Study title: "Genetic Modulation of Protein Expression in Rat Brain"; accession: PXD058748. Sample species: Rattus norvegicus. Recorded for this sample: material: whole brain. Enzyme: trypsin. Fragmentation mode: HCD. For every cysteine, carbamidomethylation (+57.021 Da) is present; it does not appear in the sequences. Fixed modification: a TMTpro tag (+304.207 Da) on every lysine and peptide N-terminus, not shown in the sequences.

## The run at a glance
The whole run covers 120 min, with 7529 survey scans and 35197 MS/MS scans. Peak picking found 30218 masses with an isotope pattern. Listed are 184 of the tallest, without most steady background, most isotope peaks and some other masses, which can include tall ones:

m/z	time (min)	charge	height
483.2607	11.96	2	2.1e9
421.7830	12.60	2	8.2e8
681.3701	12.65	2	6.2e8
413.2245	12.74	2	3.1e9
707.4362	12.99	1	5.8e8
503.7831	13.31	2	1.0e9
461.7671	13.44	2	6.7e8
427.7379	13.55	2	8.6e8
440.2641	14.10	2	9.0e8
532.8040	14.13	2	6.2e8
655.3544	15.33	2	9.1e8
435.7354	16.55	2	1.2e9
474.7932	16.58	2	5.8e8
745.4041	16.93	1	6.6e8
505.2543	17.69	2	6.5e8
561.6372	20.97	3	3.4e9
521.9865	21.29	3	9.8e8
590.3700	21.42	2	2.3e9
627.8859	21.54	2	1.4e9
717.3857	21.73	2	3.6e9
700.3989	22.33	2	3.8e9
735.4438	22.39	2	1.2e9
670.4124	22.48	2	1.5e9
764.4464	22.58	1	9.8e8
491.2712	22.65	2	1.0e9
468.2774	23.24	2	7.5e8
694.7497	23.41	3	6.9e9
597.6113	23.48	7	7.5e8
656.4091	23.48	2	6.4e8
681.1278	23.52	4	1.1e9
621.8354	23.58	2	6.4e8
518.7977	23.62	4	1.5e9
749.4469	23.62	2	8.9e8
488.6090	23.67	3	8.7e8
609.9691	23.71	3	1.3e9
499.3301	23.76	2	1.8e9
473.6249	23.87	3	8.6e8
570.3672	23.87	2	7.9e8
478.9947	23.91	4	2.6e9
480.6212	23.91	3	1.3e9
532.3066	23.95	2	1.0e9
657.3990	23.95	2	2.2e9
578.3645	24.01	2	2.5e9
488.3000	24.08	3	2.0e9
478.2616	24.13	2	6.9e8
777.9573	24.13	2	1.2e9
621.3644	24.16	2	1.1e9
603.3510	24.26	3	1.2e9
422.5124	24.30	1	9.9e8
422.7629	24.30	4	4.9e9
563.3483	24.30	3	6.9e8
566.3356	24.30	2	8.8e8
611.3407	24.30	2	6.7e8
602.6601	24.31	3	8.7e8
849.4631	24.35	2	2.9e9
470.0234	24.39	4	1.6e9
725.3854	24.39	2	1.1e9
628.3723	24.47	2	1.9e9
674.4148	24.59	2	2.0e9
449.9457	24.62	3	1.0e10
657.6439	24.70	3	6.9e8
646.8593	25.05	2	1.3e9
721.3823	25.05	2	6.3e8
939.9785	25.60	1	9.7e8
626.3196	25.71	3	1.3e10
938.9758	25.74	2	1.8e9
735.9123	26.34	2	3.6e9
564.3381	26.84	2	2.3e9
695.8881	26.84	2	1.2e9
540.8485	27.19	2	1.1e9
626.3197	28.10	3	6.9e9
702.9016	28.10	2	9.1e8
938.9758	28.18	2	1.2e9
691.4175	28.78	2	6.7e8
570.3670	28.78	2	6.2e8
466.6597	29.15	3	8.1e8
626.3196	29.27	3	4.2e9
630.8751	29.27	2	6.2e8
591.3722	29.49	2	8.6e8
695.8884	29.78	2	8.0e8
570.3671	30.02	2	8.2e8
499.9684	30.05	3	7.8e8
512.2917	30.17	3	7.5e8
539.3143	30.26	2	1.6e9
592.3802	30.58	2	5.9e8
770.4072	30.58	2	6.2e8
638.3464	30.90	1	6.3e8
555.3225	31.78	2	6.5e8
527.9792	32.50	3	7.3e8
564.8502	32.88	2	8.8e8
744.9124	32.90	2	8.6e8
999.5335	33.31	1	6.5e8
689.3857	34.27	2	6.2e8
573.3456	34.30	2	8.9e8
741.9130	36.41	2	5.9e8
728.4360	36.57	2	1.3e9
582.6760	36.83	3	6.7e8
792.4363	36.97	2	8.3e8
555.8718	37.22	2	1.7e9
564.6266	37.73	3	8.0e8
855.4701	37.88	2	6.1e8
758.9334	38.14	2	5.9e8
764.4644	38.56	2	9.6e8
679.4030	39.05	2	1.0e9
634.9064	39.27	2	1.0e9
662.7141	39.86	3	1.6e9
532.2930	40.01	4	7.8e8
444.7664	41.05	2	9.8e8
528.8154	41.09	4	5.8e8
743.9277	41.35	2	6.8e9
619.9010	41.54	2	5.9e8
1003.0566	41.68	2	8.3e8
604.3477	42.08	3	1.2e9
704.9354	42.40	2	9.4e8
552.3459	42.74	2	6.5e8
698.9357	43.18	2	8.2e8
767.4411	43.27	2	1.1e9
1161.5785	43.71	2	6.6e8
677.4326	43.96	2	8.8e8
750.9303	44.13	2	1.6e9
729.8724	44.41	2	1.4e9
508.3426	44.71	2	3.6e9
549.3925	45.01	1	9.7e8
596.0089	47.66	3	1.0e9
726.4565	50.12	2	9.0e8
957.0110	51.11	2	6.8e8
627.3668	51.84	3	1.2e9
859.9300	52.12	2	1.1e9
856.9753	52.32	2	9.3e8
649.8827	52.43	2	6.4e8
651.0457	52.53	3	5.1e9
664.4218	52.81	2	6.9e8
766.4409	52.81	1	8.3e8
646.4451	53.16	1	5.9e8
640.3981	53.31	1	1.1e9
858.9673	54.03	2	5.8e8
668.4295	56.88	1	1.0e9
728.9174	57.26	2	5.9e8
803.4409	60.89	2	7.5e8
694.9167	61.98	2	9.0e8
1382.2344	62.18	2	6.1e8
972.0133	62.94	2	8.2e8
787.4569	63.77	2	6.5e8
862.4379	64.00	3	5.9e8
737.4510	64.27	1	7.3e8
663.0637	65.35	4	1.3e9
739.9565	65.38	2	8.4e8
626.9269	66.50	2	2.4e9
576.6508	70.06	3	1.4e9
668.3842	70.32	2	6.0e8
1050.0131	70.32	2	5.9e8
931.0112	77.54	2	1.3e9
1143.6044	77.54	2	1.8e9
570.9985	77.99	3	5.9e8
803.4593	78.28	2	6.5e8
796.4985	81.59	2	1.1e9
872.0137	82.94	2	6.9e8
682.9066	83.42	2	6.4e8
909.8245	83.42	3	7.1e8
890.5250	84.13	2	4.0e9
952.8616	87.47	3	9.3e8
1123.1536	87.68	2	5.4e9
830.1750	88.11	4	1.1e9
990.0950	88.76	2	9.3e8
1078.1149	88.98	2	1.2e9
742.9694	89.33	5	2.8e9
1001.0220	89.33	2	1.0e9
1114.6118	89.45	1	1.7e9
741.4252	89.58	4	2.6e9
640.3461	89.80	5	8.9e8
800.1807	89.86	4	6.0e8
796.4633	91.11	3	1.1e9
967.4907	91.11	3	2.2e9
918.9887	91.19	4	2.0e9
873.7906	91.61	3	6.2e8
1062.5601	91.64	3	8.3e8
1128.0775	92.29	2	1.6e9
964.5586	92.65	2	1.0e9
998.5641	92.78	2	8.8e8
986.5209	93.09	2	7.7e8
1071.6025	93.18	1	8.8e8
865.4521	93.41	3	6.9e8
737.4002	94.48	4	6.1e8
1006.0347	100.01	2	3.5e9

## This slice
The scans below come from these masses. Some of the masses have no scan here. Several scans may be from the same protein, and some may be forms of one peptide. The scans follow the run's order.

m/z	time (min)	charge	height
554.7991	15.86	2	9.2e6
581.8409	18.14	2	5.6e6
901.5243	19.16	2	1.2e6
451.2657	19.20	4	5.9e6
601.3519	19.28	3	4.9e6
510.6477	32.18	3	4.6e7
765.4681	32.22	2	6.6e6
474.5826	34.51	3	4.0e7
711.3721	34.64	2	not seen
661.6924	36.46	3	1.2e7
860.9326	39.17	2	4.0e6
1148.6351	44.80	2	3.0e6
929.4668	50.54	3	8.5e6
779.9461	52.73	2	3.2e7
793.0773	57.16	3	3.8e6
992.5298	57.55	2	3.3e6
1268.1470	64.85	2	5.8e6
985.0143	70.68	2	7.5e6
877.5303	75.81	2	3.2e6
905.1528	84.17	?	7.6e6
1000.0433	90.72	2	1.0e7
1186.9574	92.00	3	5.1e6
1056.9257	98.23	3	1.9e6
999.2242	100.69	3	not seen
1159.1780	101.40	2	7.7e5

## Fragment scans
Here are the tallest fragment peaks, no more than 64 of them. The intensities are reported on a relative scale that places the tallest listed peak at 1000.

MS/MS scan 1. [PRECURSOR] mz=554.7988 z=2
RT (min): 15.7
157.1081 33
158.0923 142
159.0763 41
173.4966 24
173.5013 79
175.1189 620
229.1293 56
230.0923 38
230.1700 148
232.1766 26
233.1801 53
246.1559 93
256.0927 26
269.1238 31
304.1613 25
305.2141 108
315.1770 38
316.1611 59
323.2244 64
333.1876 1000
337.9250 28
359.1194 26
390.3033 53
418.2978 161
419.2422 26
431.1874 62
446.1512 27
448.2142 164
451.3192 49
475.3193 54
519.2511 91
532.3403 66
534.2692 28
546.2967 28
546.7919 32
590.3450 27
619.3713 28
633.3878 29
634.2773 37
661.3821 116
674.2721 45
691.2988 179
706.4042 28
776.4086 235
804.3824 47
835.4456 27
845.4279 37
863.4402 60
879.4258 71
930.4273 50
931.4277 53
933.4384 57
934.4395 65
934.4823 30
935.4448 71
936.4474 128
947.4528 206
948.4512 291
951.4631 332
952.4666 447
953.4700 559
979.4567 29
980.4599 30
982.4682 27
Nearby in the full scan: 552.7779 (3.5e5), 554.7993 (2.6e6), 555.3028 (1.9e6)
Possible peptides: {"LGGEDSAR": "firm"}
Source protein: Phosphoenolpyruvate carboxykinase [GTP], mitochondrial (Pck2, F1LQJ7)
Fragment assignments: 333.1876 y3, 175.1189 y1, 776.4086 b5, 691.2988 y7, 448.2142 y4, 418.2978 b1, 158.0923 y1-NH3, 661.3821 b4, 305.2141 tag ion, 246.1559 y2, 532.3403 b3, 431.1874 y4-NH3, 863.4402 b6, 316.1611 y3-NH3, 229.1293 y2-NH3, 475.3193 b2, 390.3033 a1, 674.2721 y7-NH3, 159.0763 int SA, 315.1770 y3-H2O, 634.2773 y6, 845.4279 b6-H2O, 157.1081 y1-H2O, 934.4823 b7, 633.3878 a4, 835.4456 a6, 359.1194 int GGED

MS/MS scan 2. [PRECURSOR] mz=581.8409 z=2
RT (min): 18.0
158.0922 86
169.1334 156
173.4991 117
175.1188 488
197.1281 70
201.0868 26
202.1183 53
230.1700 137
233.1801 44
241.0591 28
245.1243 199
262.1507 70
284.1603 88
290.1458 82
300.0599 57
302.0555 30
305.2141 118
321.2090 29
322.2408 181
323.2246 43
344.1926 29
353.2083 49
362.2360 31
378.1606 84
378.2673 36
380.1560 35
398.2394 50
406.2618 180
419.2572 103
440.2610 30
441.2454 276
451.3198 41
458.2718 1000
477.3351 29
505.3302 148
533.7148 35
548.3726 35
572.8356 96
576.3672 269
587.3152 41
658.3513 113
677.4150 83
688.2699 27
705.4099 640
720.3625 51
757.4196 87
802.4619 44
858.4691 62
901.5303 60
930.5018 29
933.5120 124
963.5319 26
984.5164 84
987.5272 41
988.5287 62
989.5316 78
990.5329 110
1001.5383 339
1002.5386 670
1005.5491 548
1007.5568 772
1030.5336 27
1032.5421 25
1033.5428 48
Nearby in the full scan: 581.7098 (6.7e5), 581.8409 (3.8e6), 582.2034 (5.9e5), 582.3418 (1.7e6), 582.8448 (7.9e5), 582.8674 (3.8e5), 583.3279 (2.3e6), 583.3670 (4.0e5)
Possible peptides: {"TVAEPVSR": "firm"}
Source protein: Huntingtin (Htt, P51111)
Fragment assignments: 458.2718 y4, 705.4099 b4, 175.1188 y1, 441.2454 y4-NH3, 576.3672 b3, 245.1243 y2-NH3, 406.2618 b1, 169.1334 int PV-CO, 505.3302 b2, 305.2141 tag ion, 658.3513 y6, 572.8356 precursor-H2O(2+), 284.1603 int PVS, 757.4196 y7, 158.0922 y1-NH3, 677.4150 a4, 197.1281 int PV, 262.1507 y2, 901.5303 b6, 802.4619 b5, 587.3152 y5, 378.2673 a1, 548.3726 a3, 440.2610 y4-H2O, 344.1926 y3-NH3, 477.3351 a2, 201.0868 int AE

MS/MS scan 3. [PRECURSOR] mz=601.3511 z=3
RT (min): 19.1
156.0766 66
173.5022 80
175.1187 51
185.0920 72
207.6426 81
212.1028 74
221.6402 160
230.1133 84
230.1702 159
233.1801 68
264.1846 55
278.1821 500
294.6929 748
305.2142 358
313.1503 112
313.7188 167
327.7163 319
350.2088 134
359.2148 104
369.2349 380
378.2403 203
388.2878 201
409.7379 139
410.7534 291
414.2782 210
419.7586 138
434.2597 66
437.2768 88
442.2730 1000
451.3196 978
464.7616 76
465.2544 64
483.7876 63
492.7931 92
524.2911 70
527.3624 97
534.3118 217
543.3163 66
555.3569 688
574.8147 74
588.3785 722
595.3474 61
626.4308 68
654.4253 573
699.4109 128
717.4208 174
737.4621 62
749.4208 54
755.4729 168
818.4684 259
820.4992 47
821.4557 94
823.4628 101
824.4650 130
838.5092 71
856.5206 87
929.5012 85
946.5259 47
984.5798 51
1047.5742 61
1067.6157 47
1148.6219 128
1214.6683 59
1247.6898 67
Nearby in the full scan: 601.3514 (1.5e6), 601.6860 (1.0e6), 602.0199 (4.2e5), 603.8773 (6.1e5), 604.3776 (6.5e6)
Possible peptides: {"HLVTTQTEHK": "firm"}
Source protein: Cysteine desulfurase (Nfs1, Q99P39)
Fragment assignments: 442.2730 b1, 451.3196 y1, 294.6929 y2(2+), 588.3785 y2, 555.3569 b2, 654.4253 b3, 278.1821 b2(2+), 369.2349 b4-H2O(2+), 305.2142 tag ion, 327.7163 b3(2+), 818.4684 y4, 534.3118 b7-H2O(2+), 414.2782 a1, 378.2403 b4(2+), 717.4208 y3, 755.4729 b4, 221.6402 b1(2+), 409.7379 y4(2+), 419.7586 b5-H2O(2+), 350.2088 y3-H2O(2+), 699.4109 y3-H2O, 1148.6219 y7, 359.2148 y3(2+), 527.3624 a2, 492.7931 b6(2+), 856.5206 b5, 929.5012 y5-NH3, 230.1133 int TQ, 464.7616 y5-H2O(2+), 212.1028 int TQ-H2O, 574.8147 y7(2+), 838.5092 b5-H2O, 524.2911 y6(2+), 626.4308 a3, 1247.6898 y8, 543.3163 b7(2+), 465.2544 y5-NH3(2+), 483.7876 b6-H2O(2+), 737.4621 b4-H2O, 1047.5742 y6, 595.3474 precursor-H2O(3+), 1214.6683 b8, 984.5798 b6, 946.5259 y5, 1067.6157 b7-H2O

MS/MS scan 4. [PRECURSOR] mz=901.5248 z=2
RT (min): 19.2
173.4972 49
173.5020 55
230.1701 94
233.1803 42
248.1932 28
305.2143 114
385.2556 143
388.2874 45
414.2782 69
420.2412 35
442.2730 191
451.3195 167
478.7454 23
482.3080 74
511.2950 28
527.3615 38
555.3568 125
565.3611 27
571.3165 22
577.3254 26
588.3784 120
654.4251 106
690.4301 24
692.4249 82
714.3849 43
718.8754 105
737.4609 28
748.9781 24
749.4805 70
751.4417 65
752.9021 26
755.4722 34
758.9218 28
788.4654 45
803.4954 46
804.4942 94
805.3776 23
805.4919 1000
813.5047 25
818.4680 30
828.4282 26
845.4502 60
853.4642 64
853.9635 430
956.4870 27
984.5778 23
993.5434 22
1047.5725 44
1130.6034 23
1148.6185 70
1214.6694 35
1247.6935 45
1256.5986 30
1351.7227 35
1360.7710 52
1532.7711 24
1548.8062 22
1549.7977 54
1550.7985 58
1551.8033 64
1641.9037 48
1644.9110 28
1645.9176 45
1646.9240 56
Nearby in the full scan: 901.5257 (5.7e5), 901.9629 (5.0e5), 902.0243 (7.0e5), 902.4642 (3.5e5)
Same neutral mass as scan 3, in a different charge state and at about the same time. Shared peaks include scan 3's b6, b8, y1, y2, y4, y6, y7 and y8.
Possible peptides: {"HLVTTQTEHK": "firm"}
Source protein: Cysteine desulfurase (Nfs1, Q99P39)
Fragment assignments: 442.2730 b1, 451.3195 y1, 555.3568 b2, 588.3784 y2, 305.2143 tag ion, 654.4251 b3, 1148.6185 y7, 414.2782 a1, 1360.7710 y9, 1247.6935 y8, 1047.5725 y6, 527.3615 a2, 1214.6694 b8, 1351.7227 b9, 755.4722 b4, 818.4680 y4, 737.4609 b4-H2O, 1130.6034 y7-H2O, 984.5778 b6

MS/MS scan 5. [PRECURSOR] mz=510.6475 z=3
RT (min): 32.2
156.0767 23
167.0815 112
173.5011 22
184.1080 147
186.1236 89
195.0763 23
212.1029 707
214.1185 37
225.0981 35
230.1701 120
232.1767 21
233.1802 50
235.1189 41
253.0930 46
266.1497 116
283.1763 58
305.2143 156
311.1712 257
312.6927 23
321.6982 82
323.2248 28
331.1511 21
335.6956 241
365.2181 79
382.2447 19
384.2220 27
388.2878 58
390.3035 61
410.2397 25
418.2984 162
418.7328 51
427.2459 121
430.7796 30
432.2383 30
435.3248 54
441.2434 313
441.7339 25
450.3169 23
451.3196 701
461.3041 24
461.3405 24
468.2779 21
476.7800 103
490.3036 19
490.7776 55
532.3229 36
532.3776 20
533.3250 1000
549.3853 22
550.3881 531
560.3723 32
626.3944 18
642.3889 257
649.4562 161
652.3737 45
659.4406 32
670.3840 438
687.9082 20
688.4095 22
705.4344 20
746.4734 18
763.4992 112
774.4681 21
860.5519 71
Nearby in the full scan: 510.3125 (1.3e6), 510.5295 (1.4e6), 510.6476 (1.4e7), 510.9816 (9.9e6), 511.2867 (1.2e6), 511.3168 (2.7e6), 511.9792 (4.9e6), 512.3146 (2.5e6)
Possible peptides: {"LDHPNVVK": "firm"}
Source protein: Calcium/calmodulin-dependent protein kinase kinase 2 (Camkk2, O88831)
Fragment assignments: 533.3250 b2, 212.1029 int PN, 451.3196 y1, 550.3881 y2, 670.3840 b3, 441.2434 b5(2+), 311.1712 int PNV, 642.3889 a3, 335.6956 b3(2+), 418.2984 b1, 649.4562 y3, 305.2143 tag ion, 184.1080 int PN-CO, 763.4992 y4, 186.1236 int NV-CO, 860.5519 y5, 390.3035 a1, 490.7776 b6(2+), 253.0930 int DH, 652.3737 b3-H2O, 235.1189 int HP, 214.1185 int NV, 225.0981 int DH-CO, 430.7796 y5(2+), 432.2383 b5-H2O(2+), 384.2220 b4(2+), 410.2397 int PNVV, 532.3776 y2-H2O, 746.4734 y4-NH3

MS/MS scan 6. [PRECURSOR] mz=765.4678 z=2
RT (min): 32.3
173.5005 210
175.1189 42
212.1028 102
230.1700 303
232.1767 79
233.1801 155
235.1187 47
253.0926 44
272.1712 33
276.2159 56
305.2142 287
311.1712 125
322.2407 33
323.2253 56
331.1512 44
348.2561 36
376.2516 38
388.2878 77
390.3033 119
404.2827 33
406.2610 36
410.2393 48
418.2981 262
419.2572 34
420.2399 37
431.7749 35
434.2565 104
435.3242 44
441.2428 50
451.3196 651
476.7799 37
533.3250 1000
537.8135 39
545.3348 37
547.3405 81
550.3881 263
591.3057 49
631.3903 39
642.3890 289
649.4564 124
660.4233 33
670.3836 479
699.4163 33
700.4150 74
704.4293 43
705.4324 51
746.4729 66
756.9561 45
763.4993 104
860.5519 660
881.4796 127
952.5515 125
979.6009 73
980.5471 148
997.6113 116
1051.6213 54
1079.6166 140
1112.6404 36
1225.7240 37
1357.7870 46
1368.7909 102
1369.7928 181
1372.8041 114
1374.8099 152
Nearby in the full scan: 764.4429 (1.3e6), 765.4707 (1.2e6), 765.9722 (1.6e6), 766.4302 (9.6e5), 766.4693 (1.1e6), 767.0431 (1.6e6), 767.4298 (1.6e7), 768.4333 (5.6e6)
The same neutral mass as scan 5, in a different charge state and at about the same time. Recurring here: scan 5's b2, b3, b5(2+), y1, y2, y3, y4 and y5.
Possible peptides: {"LDHPNVVK": "firm"}
Source protein: Calcium/calmodulin-dependent protein kinase kinase 2 (Camkk2, O88831)
Fragment assignments: 533.3250 b2, 860.5519 y5, 451.3196 y1, 670.3836 b3, 642.3890 a3, 305.2142 tag ion, 550.3881 y2, 418.2981 b1, 980.5471 b6, 1079.6166 b7, 881.4796 b5, 952.5515 a6, 311.1712 int PNV, 649.4564 y3, 390.3033 a1, 997.6113 y6, 763.4993 y4, 212.1028 int PN, 746.4729 y4-NH3, 1051.6213 a7, 441.2428 b5(2+), 410.2393 int PNVV, 235.1187 int HP, 756.9561 precursor-NH3(2+), 253.0926 int DH, 1112.6404 y7

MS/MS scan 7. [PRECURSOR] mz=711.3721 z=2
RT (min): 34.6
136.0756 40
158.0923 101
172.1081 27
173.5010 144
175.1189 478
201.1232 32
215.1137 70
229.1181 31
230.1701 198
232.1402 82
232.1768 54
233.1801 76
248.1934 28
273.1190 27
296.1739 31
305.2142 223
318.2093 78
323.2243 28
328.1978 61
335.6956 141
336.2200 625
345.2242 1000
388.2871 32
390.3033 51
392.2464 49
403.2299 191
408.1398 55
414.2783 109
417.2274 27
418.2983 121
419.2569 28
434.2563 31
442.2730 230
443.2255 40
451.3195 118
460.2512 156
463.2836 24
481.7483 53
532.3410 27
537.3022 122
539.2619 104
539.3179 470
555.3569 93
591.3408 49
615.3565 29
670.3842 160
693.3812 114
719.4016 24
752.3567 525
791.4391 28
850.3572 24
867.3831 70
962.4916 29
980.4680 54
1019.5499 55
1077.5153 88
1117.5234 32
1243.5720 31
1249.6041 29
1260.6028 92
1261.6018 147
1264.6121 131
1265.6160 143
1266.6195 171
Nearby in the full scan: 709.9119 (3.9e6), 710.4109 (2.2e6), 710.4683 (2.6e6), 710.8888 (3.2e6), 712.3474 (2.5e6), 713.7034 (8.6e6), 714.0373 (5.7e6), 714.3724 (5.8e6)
Possible peptides: {"HLDYEDLGR": "firm"}
Source protein: Cytochrome P450, family 46, subfamily a, polypeptide 1 (Cyp46a1, A0ABK0LFA2)
Fragment assignments: 345.2242 y3, 752.3567 y6, 175.1189 y1, 442.2730 b1, 305.2142 tag ion, 670.3842 b3, 460.2512 y4, 414.2783 a1, 539.2619 b6(2+), 158.0923 y1-NH3, 555.3569 b2, 1077.5153 b6, 232.1402 y2, 867.3831 y7, 215.1137 y2-NH3, 328.1978 y3-NH3, 408.1398 int DYE, 980.4680 y8, 481.7483 b5(2+), 443.2255 y4-NH3, 136.0756 immonium Y, 201.1232 int LD-CO, 229.1181 int LD, 962.4916 b5, 417.2274 b4(2+), 850.3572 y7-NH3

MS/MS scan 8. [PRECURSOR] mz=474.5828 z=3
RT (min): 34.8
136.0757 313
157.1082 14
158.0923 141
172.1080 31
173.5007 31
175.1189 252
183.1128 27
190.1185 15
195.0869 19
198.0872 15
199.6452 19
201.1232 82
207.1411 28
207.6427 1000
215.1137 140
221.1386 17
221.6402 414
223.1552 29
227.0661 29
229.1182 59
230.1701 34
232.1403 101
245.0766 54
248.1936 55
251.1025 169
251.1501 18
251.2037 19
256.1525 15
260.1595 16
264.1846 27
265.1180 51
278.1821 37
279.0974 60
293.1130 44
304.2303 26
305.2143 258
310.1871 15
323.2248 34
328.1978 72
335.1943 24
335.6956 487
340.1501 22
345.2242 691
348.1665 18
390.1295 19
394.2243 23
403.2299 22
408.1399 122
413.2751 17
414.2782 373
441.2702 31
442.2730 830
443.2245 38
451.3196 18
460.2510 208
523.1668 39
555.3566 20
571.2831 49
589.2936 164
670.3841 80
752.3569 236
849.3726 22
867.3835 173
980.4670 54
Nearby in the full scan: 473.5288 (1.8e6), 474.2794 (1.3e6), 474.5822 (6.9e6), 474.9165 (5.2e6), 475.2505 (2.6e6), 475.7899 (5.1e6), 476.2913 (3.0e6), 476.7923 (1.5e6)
The same neutral mass as scan 7, in a different charge state and at about the same time. Recurring here: scan 7's b3, y1, y2, y3, y4, y6, y7 and y8.
Possible peptides: {"HLDYEDLGR": "firm"}
Source protein: Cytochrome P450, family 46, subfamily a, polypeptide 1 (Cyp46a1, A0ABK0LFA2)
Fragment assignments: 442.2730 b1, 345.2242 y3, 335.6956 b3(2+), 221.6402 b1(2+), 414.2782 a1, 136.0757 immonium Y, 305.2143 tag ion, 175.1189 y1, 752.3569 y6, 460.2510 y4, 867.3835 y7, 251.1025 int DY-CO, 589.2936 y5, 158.0923 y1-NH3, 215.1137 y2-NH3, 408.1399 int DYE, 232.1403 y2, 201.1232 int LD-CO, 670.3841 b3, 328.1978 y3-NH3, 279.0974 int DY, 229.1182 int LD, 980.4670 y8, 245.0766 int ED, 265.1180 int YE-CO, 571.2831 y5-H2O, 293.1130 int YE, 523.1668 int DYED, 443.2245 y4-NH3, 278.1821 b2(2+), 227.0661 int ED-H2O, 849.3726 y7-H2O, 555.3566 b2, 390.1295 int DYE-H2O, 157.1082 y1-H2O

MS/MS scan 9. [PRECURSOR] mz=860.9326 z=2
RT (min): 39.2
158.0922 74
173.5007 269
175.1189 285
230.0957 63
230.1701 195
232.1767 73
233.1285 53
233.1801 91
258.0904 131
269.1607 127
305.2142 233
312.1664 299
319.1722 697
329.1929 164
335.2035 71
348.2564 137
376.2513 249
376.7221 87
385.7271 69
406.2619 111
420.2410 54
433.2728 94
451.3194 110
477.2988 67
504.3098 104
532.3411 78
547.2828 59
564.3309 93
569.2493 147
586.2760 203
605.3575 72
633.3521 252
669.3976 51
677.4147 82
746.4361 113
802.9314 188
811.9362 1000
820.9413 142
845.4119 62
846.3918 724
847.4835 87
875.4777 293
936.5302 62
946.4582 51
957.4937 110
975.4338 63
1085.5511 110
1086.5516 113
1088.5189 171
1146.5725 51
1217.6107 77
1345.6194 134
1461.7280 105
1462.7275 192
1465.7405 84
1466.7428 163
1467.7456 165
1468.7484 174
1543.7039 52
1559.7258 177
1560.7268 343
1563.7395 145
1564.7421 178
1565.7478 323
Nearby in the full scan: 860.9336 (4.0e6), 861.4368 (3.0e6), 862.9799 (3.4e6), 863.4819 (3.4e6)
Possible peptides: {"AGAELEPYPCPGR": "firm"}
Source protein: Hypocretin neuropeptide precursor (Hcrt, O55232)
Fragment assignments: 846.3918 y7, 312.1664 y3-NH3, 875.4777 b6, 175.1189 y1, 633.3521 b4, 376.2513 b1, 305.2142 tag ion, 586.2760 y5, 1088.5189 y9, 329.1929 y3, 569.2493 y5-NH3, 348.2564 a1, 1345.6194 y12, 746.4361 b5, 504.3098 b3, 433.2728 b2, 847.4835 a6, 158.0922 y1-NH3, 605.3575 a4, 975.4338 y8

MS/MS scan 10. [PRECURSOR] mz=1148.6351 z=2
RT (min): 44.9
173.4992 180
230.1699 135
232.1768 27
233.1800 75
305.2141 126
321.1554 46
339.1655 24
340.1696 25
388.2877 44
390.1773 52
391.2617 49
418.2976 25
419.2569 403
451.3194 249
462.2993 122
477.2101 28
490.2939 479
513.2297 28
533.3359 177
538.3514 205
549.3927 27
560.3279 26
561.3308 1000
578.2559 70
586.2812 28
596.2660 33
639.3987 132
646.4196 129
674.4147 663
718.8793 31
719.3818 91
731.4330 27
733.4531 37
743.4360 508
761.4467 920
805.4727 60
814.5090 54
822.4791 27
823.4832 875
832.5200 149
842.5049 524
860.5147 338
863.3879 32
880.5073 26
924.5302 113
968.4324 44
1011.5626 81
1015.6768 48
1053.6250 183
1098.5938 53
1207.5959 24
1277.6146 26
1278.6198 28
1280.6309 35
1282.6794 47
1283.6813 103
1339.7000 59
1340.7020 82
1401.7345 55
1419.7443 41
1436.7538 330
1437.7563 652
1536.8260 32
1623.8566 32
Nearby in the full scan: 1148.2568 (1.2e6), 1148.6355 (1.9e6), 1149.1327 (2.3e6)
Possible peptides: {"NAAISVPGPSSSTPSTSK": "firm"}
Source protein: Protein phosphatase 4, regulatory subunit 4 (Ppp4r4, A0A8I6ADF5)
Fragment assignments: 561.3308 b3, 761.4467 b5, 823.4832 y5, 674.4147 b4, 842.5049 b6-H2O, 743.4360 b5-H2O, 490.2939 b2, 419.2569 b1, 860.5147 b6, 1436.7538 y12, 451.3194 y1, 538.3514 y2, 533.3359 a3, 832.5200 a6, 639.3987 y3, 646.4196 a4, 305.2141 tag ion, 462.2993 a2, 924.5302 y6, 1340.7020 y11+i, 1011.5626 y7, 805.4727 y5-H2O, 1339.7000 y11, 1098.5938 y8, 391.2617 a1, 1282.6794 y10, 733.4531 a5, 718.8793 y12(2+), 513.2297 int PGPSSS, 339.1655 int PGPS

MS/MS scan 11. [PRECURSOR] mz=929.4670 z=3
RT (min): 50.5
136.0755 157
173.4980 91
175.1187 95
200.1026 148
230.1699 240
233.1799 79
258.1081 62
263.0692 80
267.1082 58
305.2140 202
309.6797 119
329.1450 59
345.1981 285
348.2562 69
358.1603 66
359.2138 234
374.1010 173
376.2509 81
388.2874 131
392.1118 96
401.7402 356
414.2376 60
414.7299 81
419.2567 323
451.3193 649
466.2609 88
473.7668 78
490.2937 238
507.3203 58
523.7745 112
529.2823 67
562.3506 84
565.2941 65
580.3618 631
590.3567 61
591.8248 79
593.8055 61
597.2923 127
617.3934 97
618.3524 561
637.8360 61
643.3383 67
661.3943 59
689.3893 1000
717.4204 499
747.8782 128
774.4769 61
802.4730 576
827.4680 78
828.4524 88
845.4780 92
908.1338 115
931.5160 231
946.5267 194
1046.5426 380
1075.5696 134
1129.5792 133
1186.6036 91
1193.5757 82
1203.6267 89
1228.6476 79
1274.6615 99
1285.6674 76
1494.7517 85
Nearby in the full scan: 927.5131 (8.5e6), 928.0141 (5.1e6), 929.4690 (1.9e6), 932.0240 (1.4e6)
Possible peptides: {"NAQAIEDM(+15.99)VGYAQETQHEK": "firm"}
Source protein: 26S proteasome non-ATPase regulatory subunit 1 (Psmd1, G3V8B6)
Fragment assignments: 689.3893 b4, 451.3193 y1, 580.3618 y2, 802.4730 b5, 618.3524 b3, 717.4204 y3, 1046.5426 b7, 419.2567 b1, 490.2937 b2, 359.2138 y3(2+), 931.5160 b6, 305.2140 tag ion, 946.5267 y5, 374.1010 int EDM(+15.99)-H2O, 136.0755 immonium Y, 200.1026 int AQ, 1075.5696 y6, 1129.5792 b8-CH4SO, 747.8782 y10(2+), 908.1338 precursor-CH4SO(3+), 1274.6615 y8, 392.1118 int EDM(+15.99), 845.4780 y4, 1186.6036 y7-NH3, 1203.6267 y7, 828.4524 y4-NH3, 1494.7517 y10, 562.3506 y2-H2O, 1193.5757 b8, 414.7299 y4-NH3(2+), 263.0692 int DM(+15.99), 1228.6476 b9-CH4SO, 827.4680 y4-H2O, 473.7668 y5(2+), 1285.6674 b10-CH4SO, 529.2823 y6-H2O(2+), 358.1603 int IED, 258.1081 int QE, 774.4769 a5, 590.3567 a3, 637.8360 y8(2+), 593.8055 y7-NH3(2+), 414.2376 y4-H2O(2+), 329.1450 int AQE, 661.3943 a4, 267.1082 int HE

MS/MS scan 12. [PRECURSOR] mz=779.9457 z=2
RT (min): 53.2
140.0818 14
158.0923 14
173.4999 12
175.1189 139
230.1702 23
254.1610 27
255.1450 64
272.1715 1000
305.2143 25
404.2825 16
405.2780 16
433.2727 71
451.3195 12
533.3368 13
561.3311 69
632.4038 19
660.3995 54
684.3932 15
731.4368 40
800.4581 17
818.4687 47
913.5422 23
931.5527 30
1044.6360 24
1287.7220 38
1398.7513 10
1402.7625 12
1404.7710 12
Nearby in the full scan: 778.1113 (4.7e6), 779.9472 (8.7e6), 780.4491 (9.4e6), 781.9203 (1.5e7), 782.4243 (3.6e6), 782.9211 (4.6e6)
Possible peptides: {"QQVASLIGADPR": "firm"}
Source protein: Cysteine desulfurase (Nfs1, Q99P39)
Fragment assignments: 272.1715 y2, 175.1189 y1, 433.2727 b1, 561.3311 b2, 255.1450 y2-NH3, 660.3995 b3, 818.4687 b5, 731.4368 b4, 1287.7220 b10, 931.5527 b6, 254.1610 y2-H2O, 305.2143 tag ion, 1044.6360 b7, 913.5422 b6-H2O, 632.4038 a3, 800.4581 b5-H2O, 405.2780 a1, 158.0923 y1-NH3, 533.3368 a2

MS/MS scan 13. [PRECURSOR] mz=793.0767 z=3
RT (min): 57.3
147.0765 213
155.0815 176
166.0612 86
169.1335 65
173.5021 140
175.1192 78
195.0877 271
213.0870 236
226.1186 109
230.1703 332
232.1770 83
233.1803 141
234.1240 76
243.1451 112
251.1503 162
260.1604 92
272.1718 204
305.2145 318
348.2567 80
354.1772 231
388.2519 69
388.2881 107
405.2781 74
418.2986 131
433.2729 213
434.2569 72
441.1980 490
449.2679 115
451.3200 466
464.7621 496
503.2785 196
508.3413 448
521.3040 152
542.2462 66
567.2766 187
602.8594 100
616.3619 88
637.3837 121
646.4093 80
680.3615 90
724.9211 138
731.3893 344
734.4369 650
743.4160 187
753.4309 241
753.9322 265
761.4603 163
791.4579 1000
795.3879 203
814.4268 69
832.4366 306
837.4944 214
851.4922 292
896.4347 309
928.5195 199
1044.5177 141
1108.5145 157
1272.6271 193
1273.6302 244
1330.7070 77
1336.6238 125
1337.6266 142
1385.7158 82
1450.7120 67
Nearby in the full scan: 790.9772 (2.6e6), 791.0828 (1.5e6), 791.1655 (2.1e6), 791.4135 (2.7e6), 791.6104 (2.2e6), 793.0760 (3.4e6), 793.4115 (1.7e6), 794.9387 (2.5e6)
Possible peptides: {"M(+15.99)DIDTPDIDIHGPEGK": "firm"}
Source protein: AHNAK nucleoprotein (Ahnak, A0ABK0LFP9)
Fragment assignments: 791.4579 y5, 734.4369 y4, 464.7621 y6(2+), 441.1980 int PDID, 451.3200 y1, 508.3413 y2, 731.3893 b4-CH4SO, 305.2145 tag ion, 896.4347 b5, 832.4366 b5-CH4SO, 1273.6302 b9-CH4SO+i, 795.3879 b4, 928.5195 y6, 503.2785 b2-CH4SO, 1272.6271 b9-CH4SO, 567.2766 b2, 1108.5145 b7, 521.3040 y7(2+), 1337.6266 b9+i, 1044.5177 b7-CH4SO, 1336.6238 b9, 637.3837 y3, 680.3615 b3, 616.3619 b3-CH4SO, 1385.7158 b10-CH4SO

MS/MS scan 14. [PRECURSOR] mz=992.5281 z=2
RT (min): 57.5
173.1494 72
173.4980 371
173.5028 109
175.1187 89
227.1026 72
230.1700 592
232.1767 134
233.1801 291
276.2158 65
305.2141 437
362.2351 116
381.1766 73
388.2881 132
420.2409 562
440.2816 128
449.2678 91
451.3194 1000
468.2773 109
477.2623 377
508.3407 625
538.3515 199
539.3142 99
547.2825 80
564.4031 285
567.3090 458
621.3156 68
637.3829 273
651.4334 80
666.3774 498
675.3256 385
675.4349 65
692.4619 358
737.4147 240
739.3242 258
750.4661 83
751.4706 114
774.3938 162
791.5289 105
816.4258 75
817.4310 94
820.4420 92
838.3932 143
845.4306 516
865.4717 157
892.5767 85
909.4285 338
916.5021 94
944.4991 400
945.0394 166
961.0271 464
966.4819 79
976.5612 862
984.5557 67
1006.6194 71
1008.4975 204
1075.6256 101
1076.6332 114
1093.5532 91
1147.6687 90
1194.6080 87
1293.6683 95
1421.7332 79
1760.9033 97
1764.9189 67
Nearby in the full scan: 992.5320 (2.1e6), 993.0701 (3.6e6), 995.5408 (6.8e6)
Possible peptides: {"GDM(+15.99)DVAVPEIEGK": "firm"}
Source protein: AHNAK nucleoprotein (Ahnak, A0ABK0LFP9)
Fragment assignments: 451.3194 y1, 976.5612 y6, 508.3407 y2, 845.4306 b6-CH4SO, 305.2141 tag ion, 944.4991 b7-CH4SO, 675.3256 b4-CH4SO, 477.2623 b2, 909.4285 b6, 637.3829 y3, 739.3242 b4, 1008.4975 b7, 774.3938 b5-CH4SO, 838.3932 b5, 362.2351 b1, 1076.6332 y7+i, 1075.6256 y7, 449.2678 a2, 750.4661 y4
Probably mixed in: DFVAQNNTVQIK (2+, m/z 993.07): 564.4031 y2, 567.3090 b2, 666.3774 b3, 692.4619 y3, 737.4147 b4, 791.5289 y4, 865.4717 b5, 892.5767 y5, 1006.6194 y6, 1093.5532 b7, 1194.6080 b8, 1293.6683 b9, 1421.7332 b10

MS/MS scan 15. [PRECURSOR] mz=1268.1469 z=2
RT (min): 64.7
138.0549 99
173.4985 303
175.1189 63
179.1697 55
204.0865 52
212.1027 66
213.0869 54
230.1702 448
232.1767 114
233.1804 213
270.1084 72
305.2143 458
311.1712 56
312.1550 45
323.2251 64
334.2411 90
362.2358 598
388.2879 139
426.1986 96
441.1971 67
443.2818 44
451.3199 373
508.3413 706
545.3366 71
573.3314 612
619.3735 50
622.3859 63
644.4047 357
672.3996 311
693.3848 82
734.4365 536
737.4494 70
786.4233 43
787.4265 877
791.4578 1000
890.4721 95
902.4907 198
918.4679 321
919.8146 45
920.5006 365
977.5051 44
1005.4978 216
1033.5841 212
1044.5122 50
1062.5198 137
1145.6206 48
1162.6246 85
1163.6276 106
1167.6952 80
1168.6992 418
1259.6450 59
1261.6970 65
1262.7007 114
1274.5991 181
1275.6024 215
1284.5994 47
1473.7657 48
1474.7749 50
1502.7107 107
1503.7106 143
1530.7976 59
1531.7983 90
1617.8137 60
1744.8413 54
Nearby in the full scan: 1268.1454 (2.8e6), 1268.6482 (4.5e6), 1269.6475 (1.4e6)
Possible peptides: {"GPNVDMSGPDVEIEGPEGK": "firm"}
Source protein: AHNAK nucleoprotein (Ahnak, A0ABK0LFP9)
Fragment assignments: 791.4578 y5, 787.4265 b5, 508.3413 y2, 573.3314 b3, 362.2358 b1, 734.4365 y4, 305.2143 tag ion, 451.3199 y1, 920.5006 y6, 644.4047 a4, 918.4679 b6, 672.3996 b4, 1005.4978 b7, 1275.6024 b10+i, 1033.5841 y7, 902.4907 y6-H2O, 1274.5991 b10, 1503.7106 b12+i, 1062.5198 b8, 1502.7107 b12, 1163.6276 y8+i, 426.1986 int PNVD, 890.4721 a6, 334.2411 a1, 1531.7983 y12+i, 1162.6246 y8, 270.1084 int GPD, 545.3366 a3, 441.1971 int PDVE, 212.1027 int PN, 1261.6970 y9, 1530.7976 y12, 1259.6450 precursor-NH3(2+), 311.1712 int PNV, 213.0869 int PD, 1744.8413 b14, 1044.5122 b8-H2O, 1474.7749 y11+i, 619.3735 y3-H2O, 1473.7657 y11, 312.1550 int PDV, 977.5051 a7

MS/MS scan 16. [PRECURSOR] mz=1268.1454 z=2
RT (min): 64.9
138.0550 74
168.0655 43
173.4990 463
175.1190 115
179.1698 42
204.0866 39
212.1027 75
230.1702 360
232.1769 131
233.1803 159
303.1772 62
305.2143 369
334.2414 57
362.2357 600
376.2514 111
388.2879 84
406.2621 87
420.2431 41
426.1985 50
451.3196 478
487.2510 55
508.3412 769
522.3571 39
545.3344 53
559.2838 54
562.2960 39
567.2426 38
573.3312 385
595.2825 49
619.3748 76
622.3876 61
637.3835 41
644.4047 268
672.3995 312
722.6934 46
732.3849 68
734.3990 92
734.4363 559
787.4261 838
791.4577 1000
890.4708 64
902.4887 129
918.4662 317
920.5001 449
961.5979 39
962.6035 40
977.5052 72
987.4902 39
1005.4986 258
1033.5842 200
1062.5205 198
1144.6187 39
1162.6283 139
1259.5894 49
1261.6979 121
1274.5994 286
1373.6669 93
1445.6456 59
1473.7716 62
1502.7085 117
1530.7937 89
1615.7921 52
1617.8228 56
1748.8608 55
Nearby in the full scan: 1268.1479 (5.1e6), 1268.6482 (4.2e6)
The same precursor as scan 15 and at about the same time. Recurring here: that scan's y4, y5, y6, y7, y8, y9, y11 and y12.
Possible peptides: {"GPNVDMSGPDVEIEGPEGK": "firm"}
Source protein: AHNAK nucleoprotein (Ahnak, A0ABK0LFP9)
Fragment assignments: 791.4577 y5, 787.4261 b5, 508.3412 y2, 362.2357 b1, 734.4363 y4, 451.3196 y1, 920.5001 y6, 573.3312 b3, 305.2143 tag ion, 918.4662 b6, 672.3995 b4, 1274.5994 b10, 644.4047 a4, 1005.4986 b7, 1033.5842 y7, 1062.5205 b8, 1162.6283 y8, 902.4887 y6-H2O, 1261.6979 y9, 1502.7085 b12, 1373.6669 b11, 1530.7937 y12, 619.3748 y3-H2O, 212.1027 int PN, 977.5052 a7, 890.4708 a6, 1473.7716 y11, 334.2414 a1, 1617.8228 y13, 1748.8608 y14, 545.3344 a3, 1615.7921 b13, 426.1985 int PNVD, 637.3835 y3, 1144.6187 y8-H2O, 987.4902 b7-H2O

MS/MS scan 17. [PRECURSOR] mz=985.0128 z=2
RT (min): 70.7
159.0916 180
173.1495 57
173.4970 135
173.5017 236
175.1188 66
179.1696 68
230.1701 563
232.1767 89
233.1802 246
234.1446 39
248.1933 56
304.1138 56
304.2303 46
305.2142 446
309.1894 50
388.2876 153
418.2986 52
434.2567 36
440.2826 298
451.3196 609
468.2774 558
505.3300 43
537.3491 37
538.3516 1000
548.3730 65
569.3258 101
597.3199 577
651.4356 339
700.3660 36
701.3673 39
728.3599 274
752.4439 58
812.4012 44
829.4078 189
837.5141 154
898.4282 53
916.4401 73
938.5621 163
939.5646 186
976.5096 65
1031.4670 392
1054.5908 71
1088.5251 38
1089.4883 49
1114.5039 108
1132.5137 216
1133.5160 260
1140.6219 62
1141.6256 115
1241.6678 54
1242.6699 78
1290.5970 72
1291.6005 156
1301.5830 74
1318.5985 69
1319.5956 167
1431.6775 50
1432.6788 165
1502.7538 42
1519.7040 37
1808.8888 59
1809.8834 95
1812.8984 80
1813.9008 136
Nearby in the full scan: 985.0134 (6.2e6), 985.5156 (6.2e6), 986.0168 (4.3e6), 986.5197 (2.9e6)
Possible peptides: {"YEMTSDTWISK": "firm"}
Source protein: Inactive dipeptidyl peptidase 10 (Dpp10, Q6Q629)
Fragment assignments: 538.3516 y2, 451.3196 y1, 597.3199 b2, 468.2774 b1, 305.2142 tag ion, 1031.4670 b6, 651.4356 y3, 440.2826 a1, 728.3599 b3, 1133.5160 b7+i, 1132.5137 b7, 829.4078 b4, 939.5646 y5+i, 159.0916 immonium W, 938.5621 y5, 837.5141 y4, 1114.5039 b7-H2O, 569.3258 a2, 1242.6699 y8+i, 916.4401 b5, 1290.5970 a8, 1318.5985 b8, 976.5096 precursor-NH3(2+), 1140.6219 y7, 304.1138 int TSD, 1241.6678 y8, 898.4282 b5-H2O, 1431.6775 b9, 700.3660 a3

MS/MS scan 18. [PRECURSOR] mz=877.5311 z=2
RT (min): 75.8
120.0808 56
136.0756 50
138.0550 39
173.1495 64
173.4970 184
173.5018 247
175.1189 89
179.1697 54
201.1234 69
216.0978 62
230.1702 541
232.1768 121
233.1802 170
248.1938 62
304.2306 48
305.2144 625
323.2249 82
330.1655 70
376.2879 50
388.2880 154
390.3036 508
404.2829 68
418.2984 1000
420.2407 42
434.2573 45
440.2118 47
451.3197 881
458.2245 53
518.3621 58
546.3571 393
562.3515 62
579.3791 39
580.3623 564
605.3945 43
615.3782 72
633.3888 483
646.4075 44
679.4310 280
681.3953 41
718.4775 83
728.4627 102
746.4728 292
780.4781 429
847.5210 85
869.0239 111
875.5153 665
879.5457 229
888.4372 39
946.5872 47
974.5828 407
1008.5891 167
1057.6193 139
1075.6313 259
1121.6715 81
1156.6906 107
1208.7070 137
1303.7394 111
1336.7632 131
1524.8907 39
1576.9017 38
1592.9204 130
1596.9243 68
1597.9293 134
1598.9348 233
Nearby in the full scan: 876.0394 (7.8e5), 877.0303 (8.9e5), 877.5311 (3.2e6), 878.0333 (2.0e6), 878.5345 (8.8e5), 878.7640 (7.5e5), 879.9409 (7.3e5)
Possible peptides: {"IQSLEVTVEK": "firm"}
Source protein: TBC1 domain family member 1 (Tbc1d1, A0A8I5ZMX5)
Fragment assignments: 418.2984 b1, 451.3197 y1, 875.5153 b5, 305.2144 tag ion, 580.3623 y2, 390.3036 a1, 633.3888 b3, 780.4781 y4, 974.5828 b6, 546.3571 b2, 746.4728 b4, 679.4310 y3, 1075.6313 b7, 879.5457 y5, 1008.5891 y6, 1057.6193 b7-H2O, 1208.7070 y8, 1336.7632 y9, 869.0239 precursor-NH3(2+), 1303.7394 b9, 1156.6906 b8-H2O, 728.4627 b4-H2O, 847.5210 a5, 718.4775 a4, 1121.6715 y7, 615.3782 b3-H2O, 330.1655 int SLE, 201.1234 int SL, 216.0978 int QS, 562.3515 y2-H2O, 518.3621 a2, 458.2245 int QSLE, 946.5872 a6, 605.3945 a3

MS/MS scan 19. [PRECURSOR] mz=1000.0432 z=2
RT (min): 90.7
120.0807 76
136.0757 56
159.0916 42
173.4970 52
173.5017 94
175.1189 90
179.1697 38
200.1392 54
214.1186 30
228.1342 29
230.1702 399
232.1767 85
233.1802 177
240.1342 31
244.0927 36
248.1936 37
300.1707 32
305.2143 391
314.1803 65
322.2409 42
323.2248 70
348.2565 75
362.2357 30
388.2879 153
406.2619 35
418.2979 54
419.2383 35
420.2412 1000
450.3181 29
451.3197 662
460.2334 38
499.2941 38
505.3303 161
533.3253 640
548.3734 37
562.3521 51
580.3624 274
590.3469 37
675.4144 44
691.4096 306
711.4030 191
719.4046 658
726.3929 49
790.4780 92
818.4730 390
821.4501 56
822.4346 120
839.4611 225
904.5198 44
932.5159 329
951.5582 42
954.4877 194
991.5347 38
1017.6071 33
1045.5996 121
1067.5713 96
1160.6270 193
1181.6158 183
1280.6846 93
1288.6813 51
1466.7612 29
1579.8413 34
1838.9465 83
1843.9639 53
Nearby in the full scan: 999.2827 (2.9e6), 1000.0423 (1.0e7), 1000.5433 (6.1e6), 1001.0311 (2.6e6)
Possible peptides: {"DLWVNIDQMEK": "firm"}
Source protein: Plexin domain containing 2 (Plxdc2, A0ABK0LUU7)
Fragment assignments: 420.2412 b1, 451.3197 y1, 719.4046 b3, 533.3253 b2, 305.2143 tag ion, 818.4730 b4, 932.5159 b5, 691.4096 a3, 580.3624 y2, 839.4611 y4, 954.4877 y5, 1160.6270 b7, 711.4030 y3, 1181.6158 y7, 505.3303 a2, 1045.5996 b6, 822.4346 y4-NH3, 1067.5713 y6, 1280.6846 y8, 790.4780 a4, 821.4501 y4-H2O, 200.1392 int NI-CO, 562.3521 y2-H2O, 1288.6813 b8, 904.5198 a5, 159.0916 immonium W, 991.5347 precursor-NH3(2+), 244.0927 int DQ, 1579.8413 y10, 1017.6071 a6, 300.1707 int LW, 214.1186 int VN, 1466.7612 y9, 228.1342 int NI

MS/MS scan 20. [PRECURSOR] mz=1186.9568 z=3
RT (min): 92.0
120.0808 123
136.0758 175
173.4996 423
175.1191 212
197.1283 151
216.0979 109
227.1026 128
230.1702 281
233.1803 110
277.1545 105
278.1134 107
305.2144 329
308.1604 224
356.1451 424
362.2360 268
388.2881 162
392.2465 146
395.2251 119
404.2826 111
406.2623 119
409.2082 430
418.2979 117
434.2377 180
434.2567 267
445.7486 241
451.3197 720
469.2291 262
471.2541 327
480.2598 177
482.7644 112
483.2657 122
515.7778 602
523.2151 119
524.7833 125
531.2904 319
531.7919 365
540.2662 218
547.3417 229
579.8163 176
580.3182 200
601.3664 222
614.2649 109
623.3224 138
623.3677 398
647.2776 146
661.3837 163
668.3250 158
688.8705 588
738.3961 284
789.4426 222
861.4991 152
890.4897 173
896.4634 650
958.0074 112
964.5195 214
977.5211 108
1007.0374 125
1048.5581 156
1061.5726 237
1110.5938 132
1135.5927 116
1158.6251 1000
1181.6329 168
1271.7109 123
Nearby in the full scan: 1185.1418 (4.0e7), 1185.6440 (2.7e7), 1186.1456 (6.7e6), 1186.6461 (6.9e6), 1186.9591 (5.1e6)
Possible peptides: {"ELNQTSASQLYLLSSYNALPPPHEALLER": "firm"}
Source protein: Threonine synthase-like 1 (Thnsl1, E9PTK4)
Fragment assignments: 1158.6251 y10, 531.7919 y9(2+)+i, 305.2144 tag ion, 531.2904 y9(2+), 434.2567 b1, 1061.5726 y9, 547.3417 b2, 789.4426 b4, 601.3664 y5, 964.5195 y8, 175.1191 y1, 580.3182 y10(2+)+i, 434.2377 y7(2+), 579.8163 y10(2+), 136.0758 immonium Y, 890.4897 b5, 661.3837 b3, 1048.5581 b7, 1271.7109 y11, 483.2657 y8(2+)+i, 406.2623 a1, 1135.5927 b8, 482.7644 y8(2+), 977.5211 b6

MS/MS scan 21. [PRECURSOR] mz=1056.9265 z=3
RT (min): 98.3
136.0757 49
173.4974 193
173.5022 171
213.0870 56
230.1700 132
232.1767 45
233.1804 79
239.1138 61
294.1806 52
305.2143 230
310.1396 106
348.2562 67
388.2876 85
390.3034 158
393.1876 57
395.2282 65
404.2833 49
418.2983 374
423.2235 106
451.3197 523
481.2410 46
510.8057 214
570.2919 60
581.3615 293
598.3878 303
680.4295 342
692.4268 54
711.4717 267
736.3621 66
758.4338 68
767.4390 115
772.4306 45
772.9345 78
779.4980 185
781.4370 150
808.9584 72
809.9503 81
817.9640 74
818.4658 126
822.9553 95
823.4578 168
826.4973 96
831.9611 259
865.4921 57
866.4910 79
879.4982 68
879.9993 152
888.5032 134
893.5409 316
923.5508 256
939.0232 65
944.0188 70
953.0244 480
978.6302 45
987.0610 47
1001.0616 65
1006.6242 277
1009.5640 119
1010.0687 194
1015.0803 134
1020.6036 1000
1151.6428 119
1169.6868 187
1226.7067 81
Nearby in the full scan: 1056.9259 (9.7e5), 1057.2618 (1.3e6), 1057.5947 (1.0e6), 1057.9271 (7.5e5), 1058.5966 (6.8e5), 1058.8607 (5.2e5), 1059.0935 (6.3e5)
Possible peptides: {"LYVVNLYGPTHTLELMPPDIFK": "firm"}
Source protein: Inactive dipeptidyl peptidase 10 (Dpp10, Q6Q629)
Fragment assignments: 1020.6036 y6, 451.3197 y1, 953.0244 b14(2+), 418.2983 b1, 680.4295 b3, 893.5409 b5, 598.3878 y2, 581.3615 b2, 1006.6242 b6, 711.4717 y3, 831.9611 b12(2+), 923.5508 y5, 305.2143 tag ion, 510.8057 y6(2+), 1010.0687 b15(2+)+i, 1169.6868 b7, 779.4980 b4, 823.4578 b12-H2O(2+)+i, 390.3034 a1, 781.4370 b11(2+), 888.5032 b13(2+), 1009.5640 b15(2+), 1151.6428 y7, 423.2235 int PPDI, 310.1396 int PPD, 826.4973 y4, 822.9553 b12-H2O(2+), 1226.7067 b8, 772.9345 b11-H2O(2+)+i, 944.0188 b14-H2O(2+), 879.4982 b13-H2O(2+), 1001.0616 b15-NH3(2+), 239.1138 int TH, 570.2919 int PPDIF, 393.1876 int GPTH, 213.0870 int PD, 136.0757 immonium Y, 481.2410 int HTLE, 978.6302 a6, 772.4306 b11-H2O(2+)

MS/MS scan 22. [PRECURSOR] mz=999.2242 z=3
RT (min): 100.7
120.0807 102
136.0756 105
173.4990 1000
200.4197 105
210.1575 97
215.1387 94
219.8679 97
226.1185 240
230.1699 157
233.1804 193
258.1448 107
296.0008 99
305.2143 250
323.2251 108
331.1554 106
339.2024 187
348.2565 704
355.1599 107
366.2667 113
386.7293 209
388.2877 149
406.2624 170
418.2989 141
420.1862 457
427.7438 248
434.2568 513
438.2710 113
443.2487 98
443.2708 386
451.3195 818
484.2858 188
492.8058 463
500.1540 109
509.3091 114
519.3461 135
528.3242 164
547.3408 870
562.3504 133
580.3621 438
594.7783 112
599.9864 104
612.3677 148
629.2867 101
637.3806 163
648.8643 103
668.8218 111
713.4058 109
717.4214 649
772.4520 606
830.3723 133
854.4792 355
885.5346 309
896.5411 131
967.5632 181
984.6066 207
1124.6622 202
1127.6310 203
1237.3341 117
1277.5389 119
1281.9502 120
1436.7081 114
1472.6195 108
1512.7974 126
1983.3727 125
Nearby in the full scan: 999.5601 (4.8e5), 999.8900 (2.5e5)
Possible peptides: {"ELPQLVASVIESESEILHHEK": "firm"}
Source protein: E3 ubiquitin-protein ligase UBR4 (Ubr4, Q2TL32)
Fragment assignments: 547.3408 b2, 451.3195 y1, 717.4214 y3, 772.4520 b4, 434.2568 b1, 580.3621 y2, 854.4792 y4, 885.5346 b5, 305.2143 tag ion, 427.7438 y4(2+), 226.1185 int PQ, 984.6066 b6, 1124.6622 b8-H2O, 484.2858 y5(2+), 339.2024 int LPQ, 967.5632 y5, 406.2624 a1, 519.3461 a2, 562.3504 y2-H2O, 1512.7974 y10, 509.3091 int PQLVA, 438.2710 int PQLV, 258.1448 int VAS, 648.8643 y8(2+), 443.2487 int SEIL

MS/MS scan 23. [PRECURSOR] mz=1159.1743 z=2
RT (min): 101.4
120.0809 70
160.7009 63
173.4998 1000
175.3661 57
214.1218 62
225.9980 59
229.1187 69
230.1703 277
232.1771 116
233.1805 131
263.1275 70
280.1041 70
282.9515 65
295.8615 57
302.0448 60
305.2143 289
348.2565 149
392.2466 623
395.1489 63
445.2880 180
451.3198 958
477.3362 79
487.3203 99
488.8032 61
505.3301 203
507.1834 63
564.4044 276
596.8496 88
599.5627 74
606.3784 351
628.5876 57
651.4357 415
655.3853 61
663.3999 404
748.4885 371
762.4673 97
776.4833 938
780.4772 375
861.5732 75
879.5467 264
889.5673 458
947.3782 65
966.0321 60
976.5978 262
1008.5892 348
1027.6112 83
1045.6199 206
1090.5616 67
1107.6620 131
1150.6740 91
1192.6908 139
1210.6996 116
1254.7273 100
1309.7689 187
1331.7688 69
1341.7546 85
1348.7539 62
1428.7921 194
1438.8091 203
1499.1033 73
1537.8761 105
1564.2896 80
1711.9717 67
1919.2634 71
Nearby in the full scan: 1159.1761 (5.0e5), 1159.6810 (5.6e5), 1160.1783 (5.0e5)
Possible peptides: {"SLTGLLSSFVEVESIK": "firm"}
Source protein: E3 ubiquitin-protein ligase UBR4 (Ubr4, Q2TL32)
Fragment assignments: 451.3198 y1, 776.4833 b5, 392.2466 b1, 889.5673 b6, 651.4357 y3, 663.3999 b4, 780.4772 y4, 748.4885 a5, 606.3784 b3, 1008.5892 y6, 305.2143 tag ion, 564.4044 y2, 879.5467 y5, 976.5978 b7, 1045.6199 b8-H2O, 1438.8091 b11, 505.3301 b2, 1428.7921 y10, 1309.7689 b10, 1192.6908 b9-H2O, 1107.6620 y7, 1210.6996 b9, 1537.8761 b12, 1254.7273 y8, 487.3203 b2-H2O, 762.4673 y4-H2O, 1150.6740 precursor-NH3(2+), 1341.7546 y9, 477.3362 a2, 861.5732 a6, 120.0809 immonium F, 229.1187 int VE, 1711.9717 y13

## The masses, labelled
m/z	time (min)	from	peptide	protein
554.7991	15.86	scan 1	LGGEDSAR	Pck2
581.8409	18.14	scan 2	TVAEPVSR	Htt
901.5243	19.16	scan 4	HLVTTQTEHK	Nfs1
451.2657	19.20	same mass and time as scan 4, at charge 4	HLVTTQTEHK	Nfs1
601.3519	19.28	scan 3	HLVTTQTEHK	Nfs1
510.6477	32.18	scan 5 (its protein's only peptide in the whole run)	LDHPNVVK	Camkk2 (rests on one peptide)
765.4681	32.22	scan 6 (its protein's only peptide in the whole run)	LDHPNVVK	Camkk2 (rests on one peptide)
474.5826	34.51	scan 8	HLDYEDLGR	Cyp46a1
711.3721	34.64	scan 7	HLDYEDLGR	Cyp46a1
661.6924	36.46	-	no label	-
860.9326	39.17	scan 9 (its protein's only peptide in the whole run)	AGAELEPYPCPGR	Hcrt (rests on one peptide)
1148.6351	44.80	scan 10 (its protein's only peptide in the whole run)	NAAISVPGPSSSTPSTSK	Ppp4r4 (rests on one peptide)
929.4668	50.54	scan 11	NAQAIEDM(+15.99)VGYAQETQHEK	Psmd1
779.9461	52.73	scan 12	QQVASLIGADPR	Nfs1
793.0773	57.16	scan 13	M(+15.99)DIDTPDIDIHGPEGK	Ahnak
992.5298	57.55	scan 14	GDM(+15.99)DVAVPEIEGK	Ahnak
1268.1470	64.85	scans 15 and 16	GPNVDMSGPDVEIEGPEGK	Ahnak
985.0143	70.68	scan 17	YEMTSDTWISK	Dpp10
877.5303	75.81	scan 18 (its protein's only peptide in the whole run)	IQSLEVTVEK	Tbc1d1 (rests on one peptide)
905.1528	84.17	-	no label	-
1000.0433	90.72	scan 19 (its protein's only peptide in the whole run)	DLWVNIDQMEK	Plxdc2 (rests on one peptide)
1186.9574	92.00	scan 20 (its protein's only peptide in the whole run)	ELNQTSASQLYLLSSYNALPPPHEALLER	Thnsl1 (rests on one peptide)
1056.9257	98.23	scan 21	LYVVNLYGPTHTLELMPPDIFK	Dpp10
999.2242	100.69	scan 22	ELPQLVASVIESESEILHHEK	Ubr4
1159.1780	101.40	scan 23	SLTGLLSSFVEVESIK	Ubr4

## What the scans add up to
- Scans 3, 4 and 12: 2 peptides of Cysteine desulfurase (Nfs1, Q99P39). These scans cover residues 102-113 and 142-151 of its 451 residues.
- Scans 13, 14, 15 and 16: 3 peptides of AHNAK nucleoprotein (Ahnak, A0ABK0LFP9). These scans cover residues 1234-1246, 2236-2254 and 4288-4303 of its 5678 residues.
- Scans 17 and 21: 2 peptides of Inactive dipeptidyl peptidase 10 (Dpp10, Q6Q629). These scans cover residues 294-315 and 360-370 of its 796 residues.
- Scans 22 and 23: 2 peptides of E3 ubiquitin-protein ligase UBR4 (Ubr4, Q2TL32). These scans cover residues 48-68 and 4251-4266 of its 5194 residues.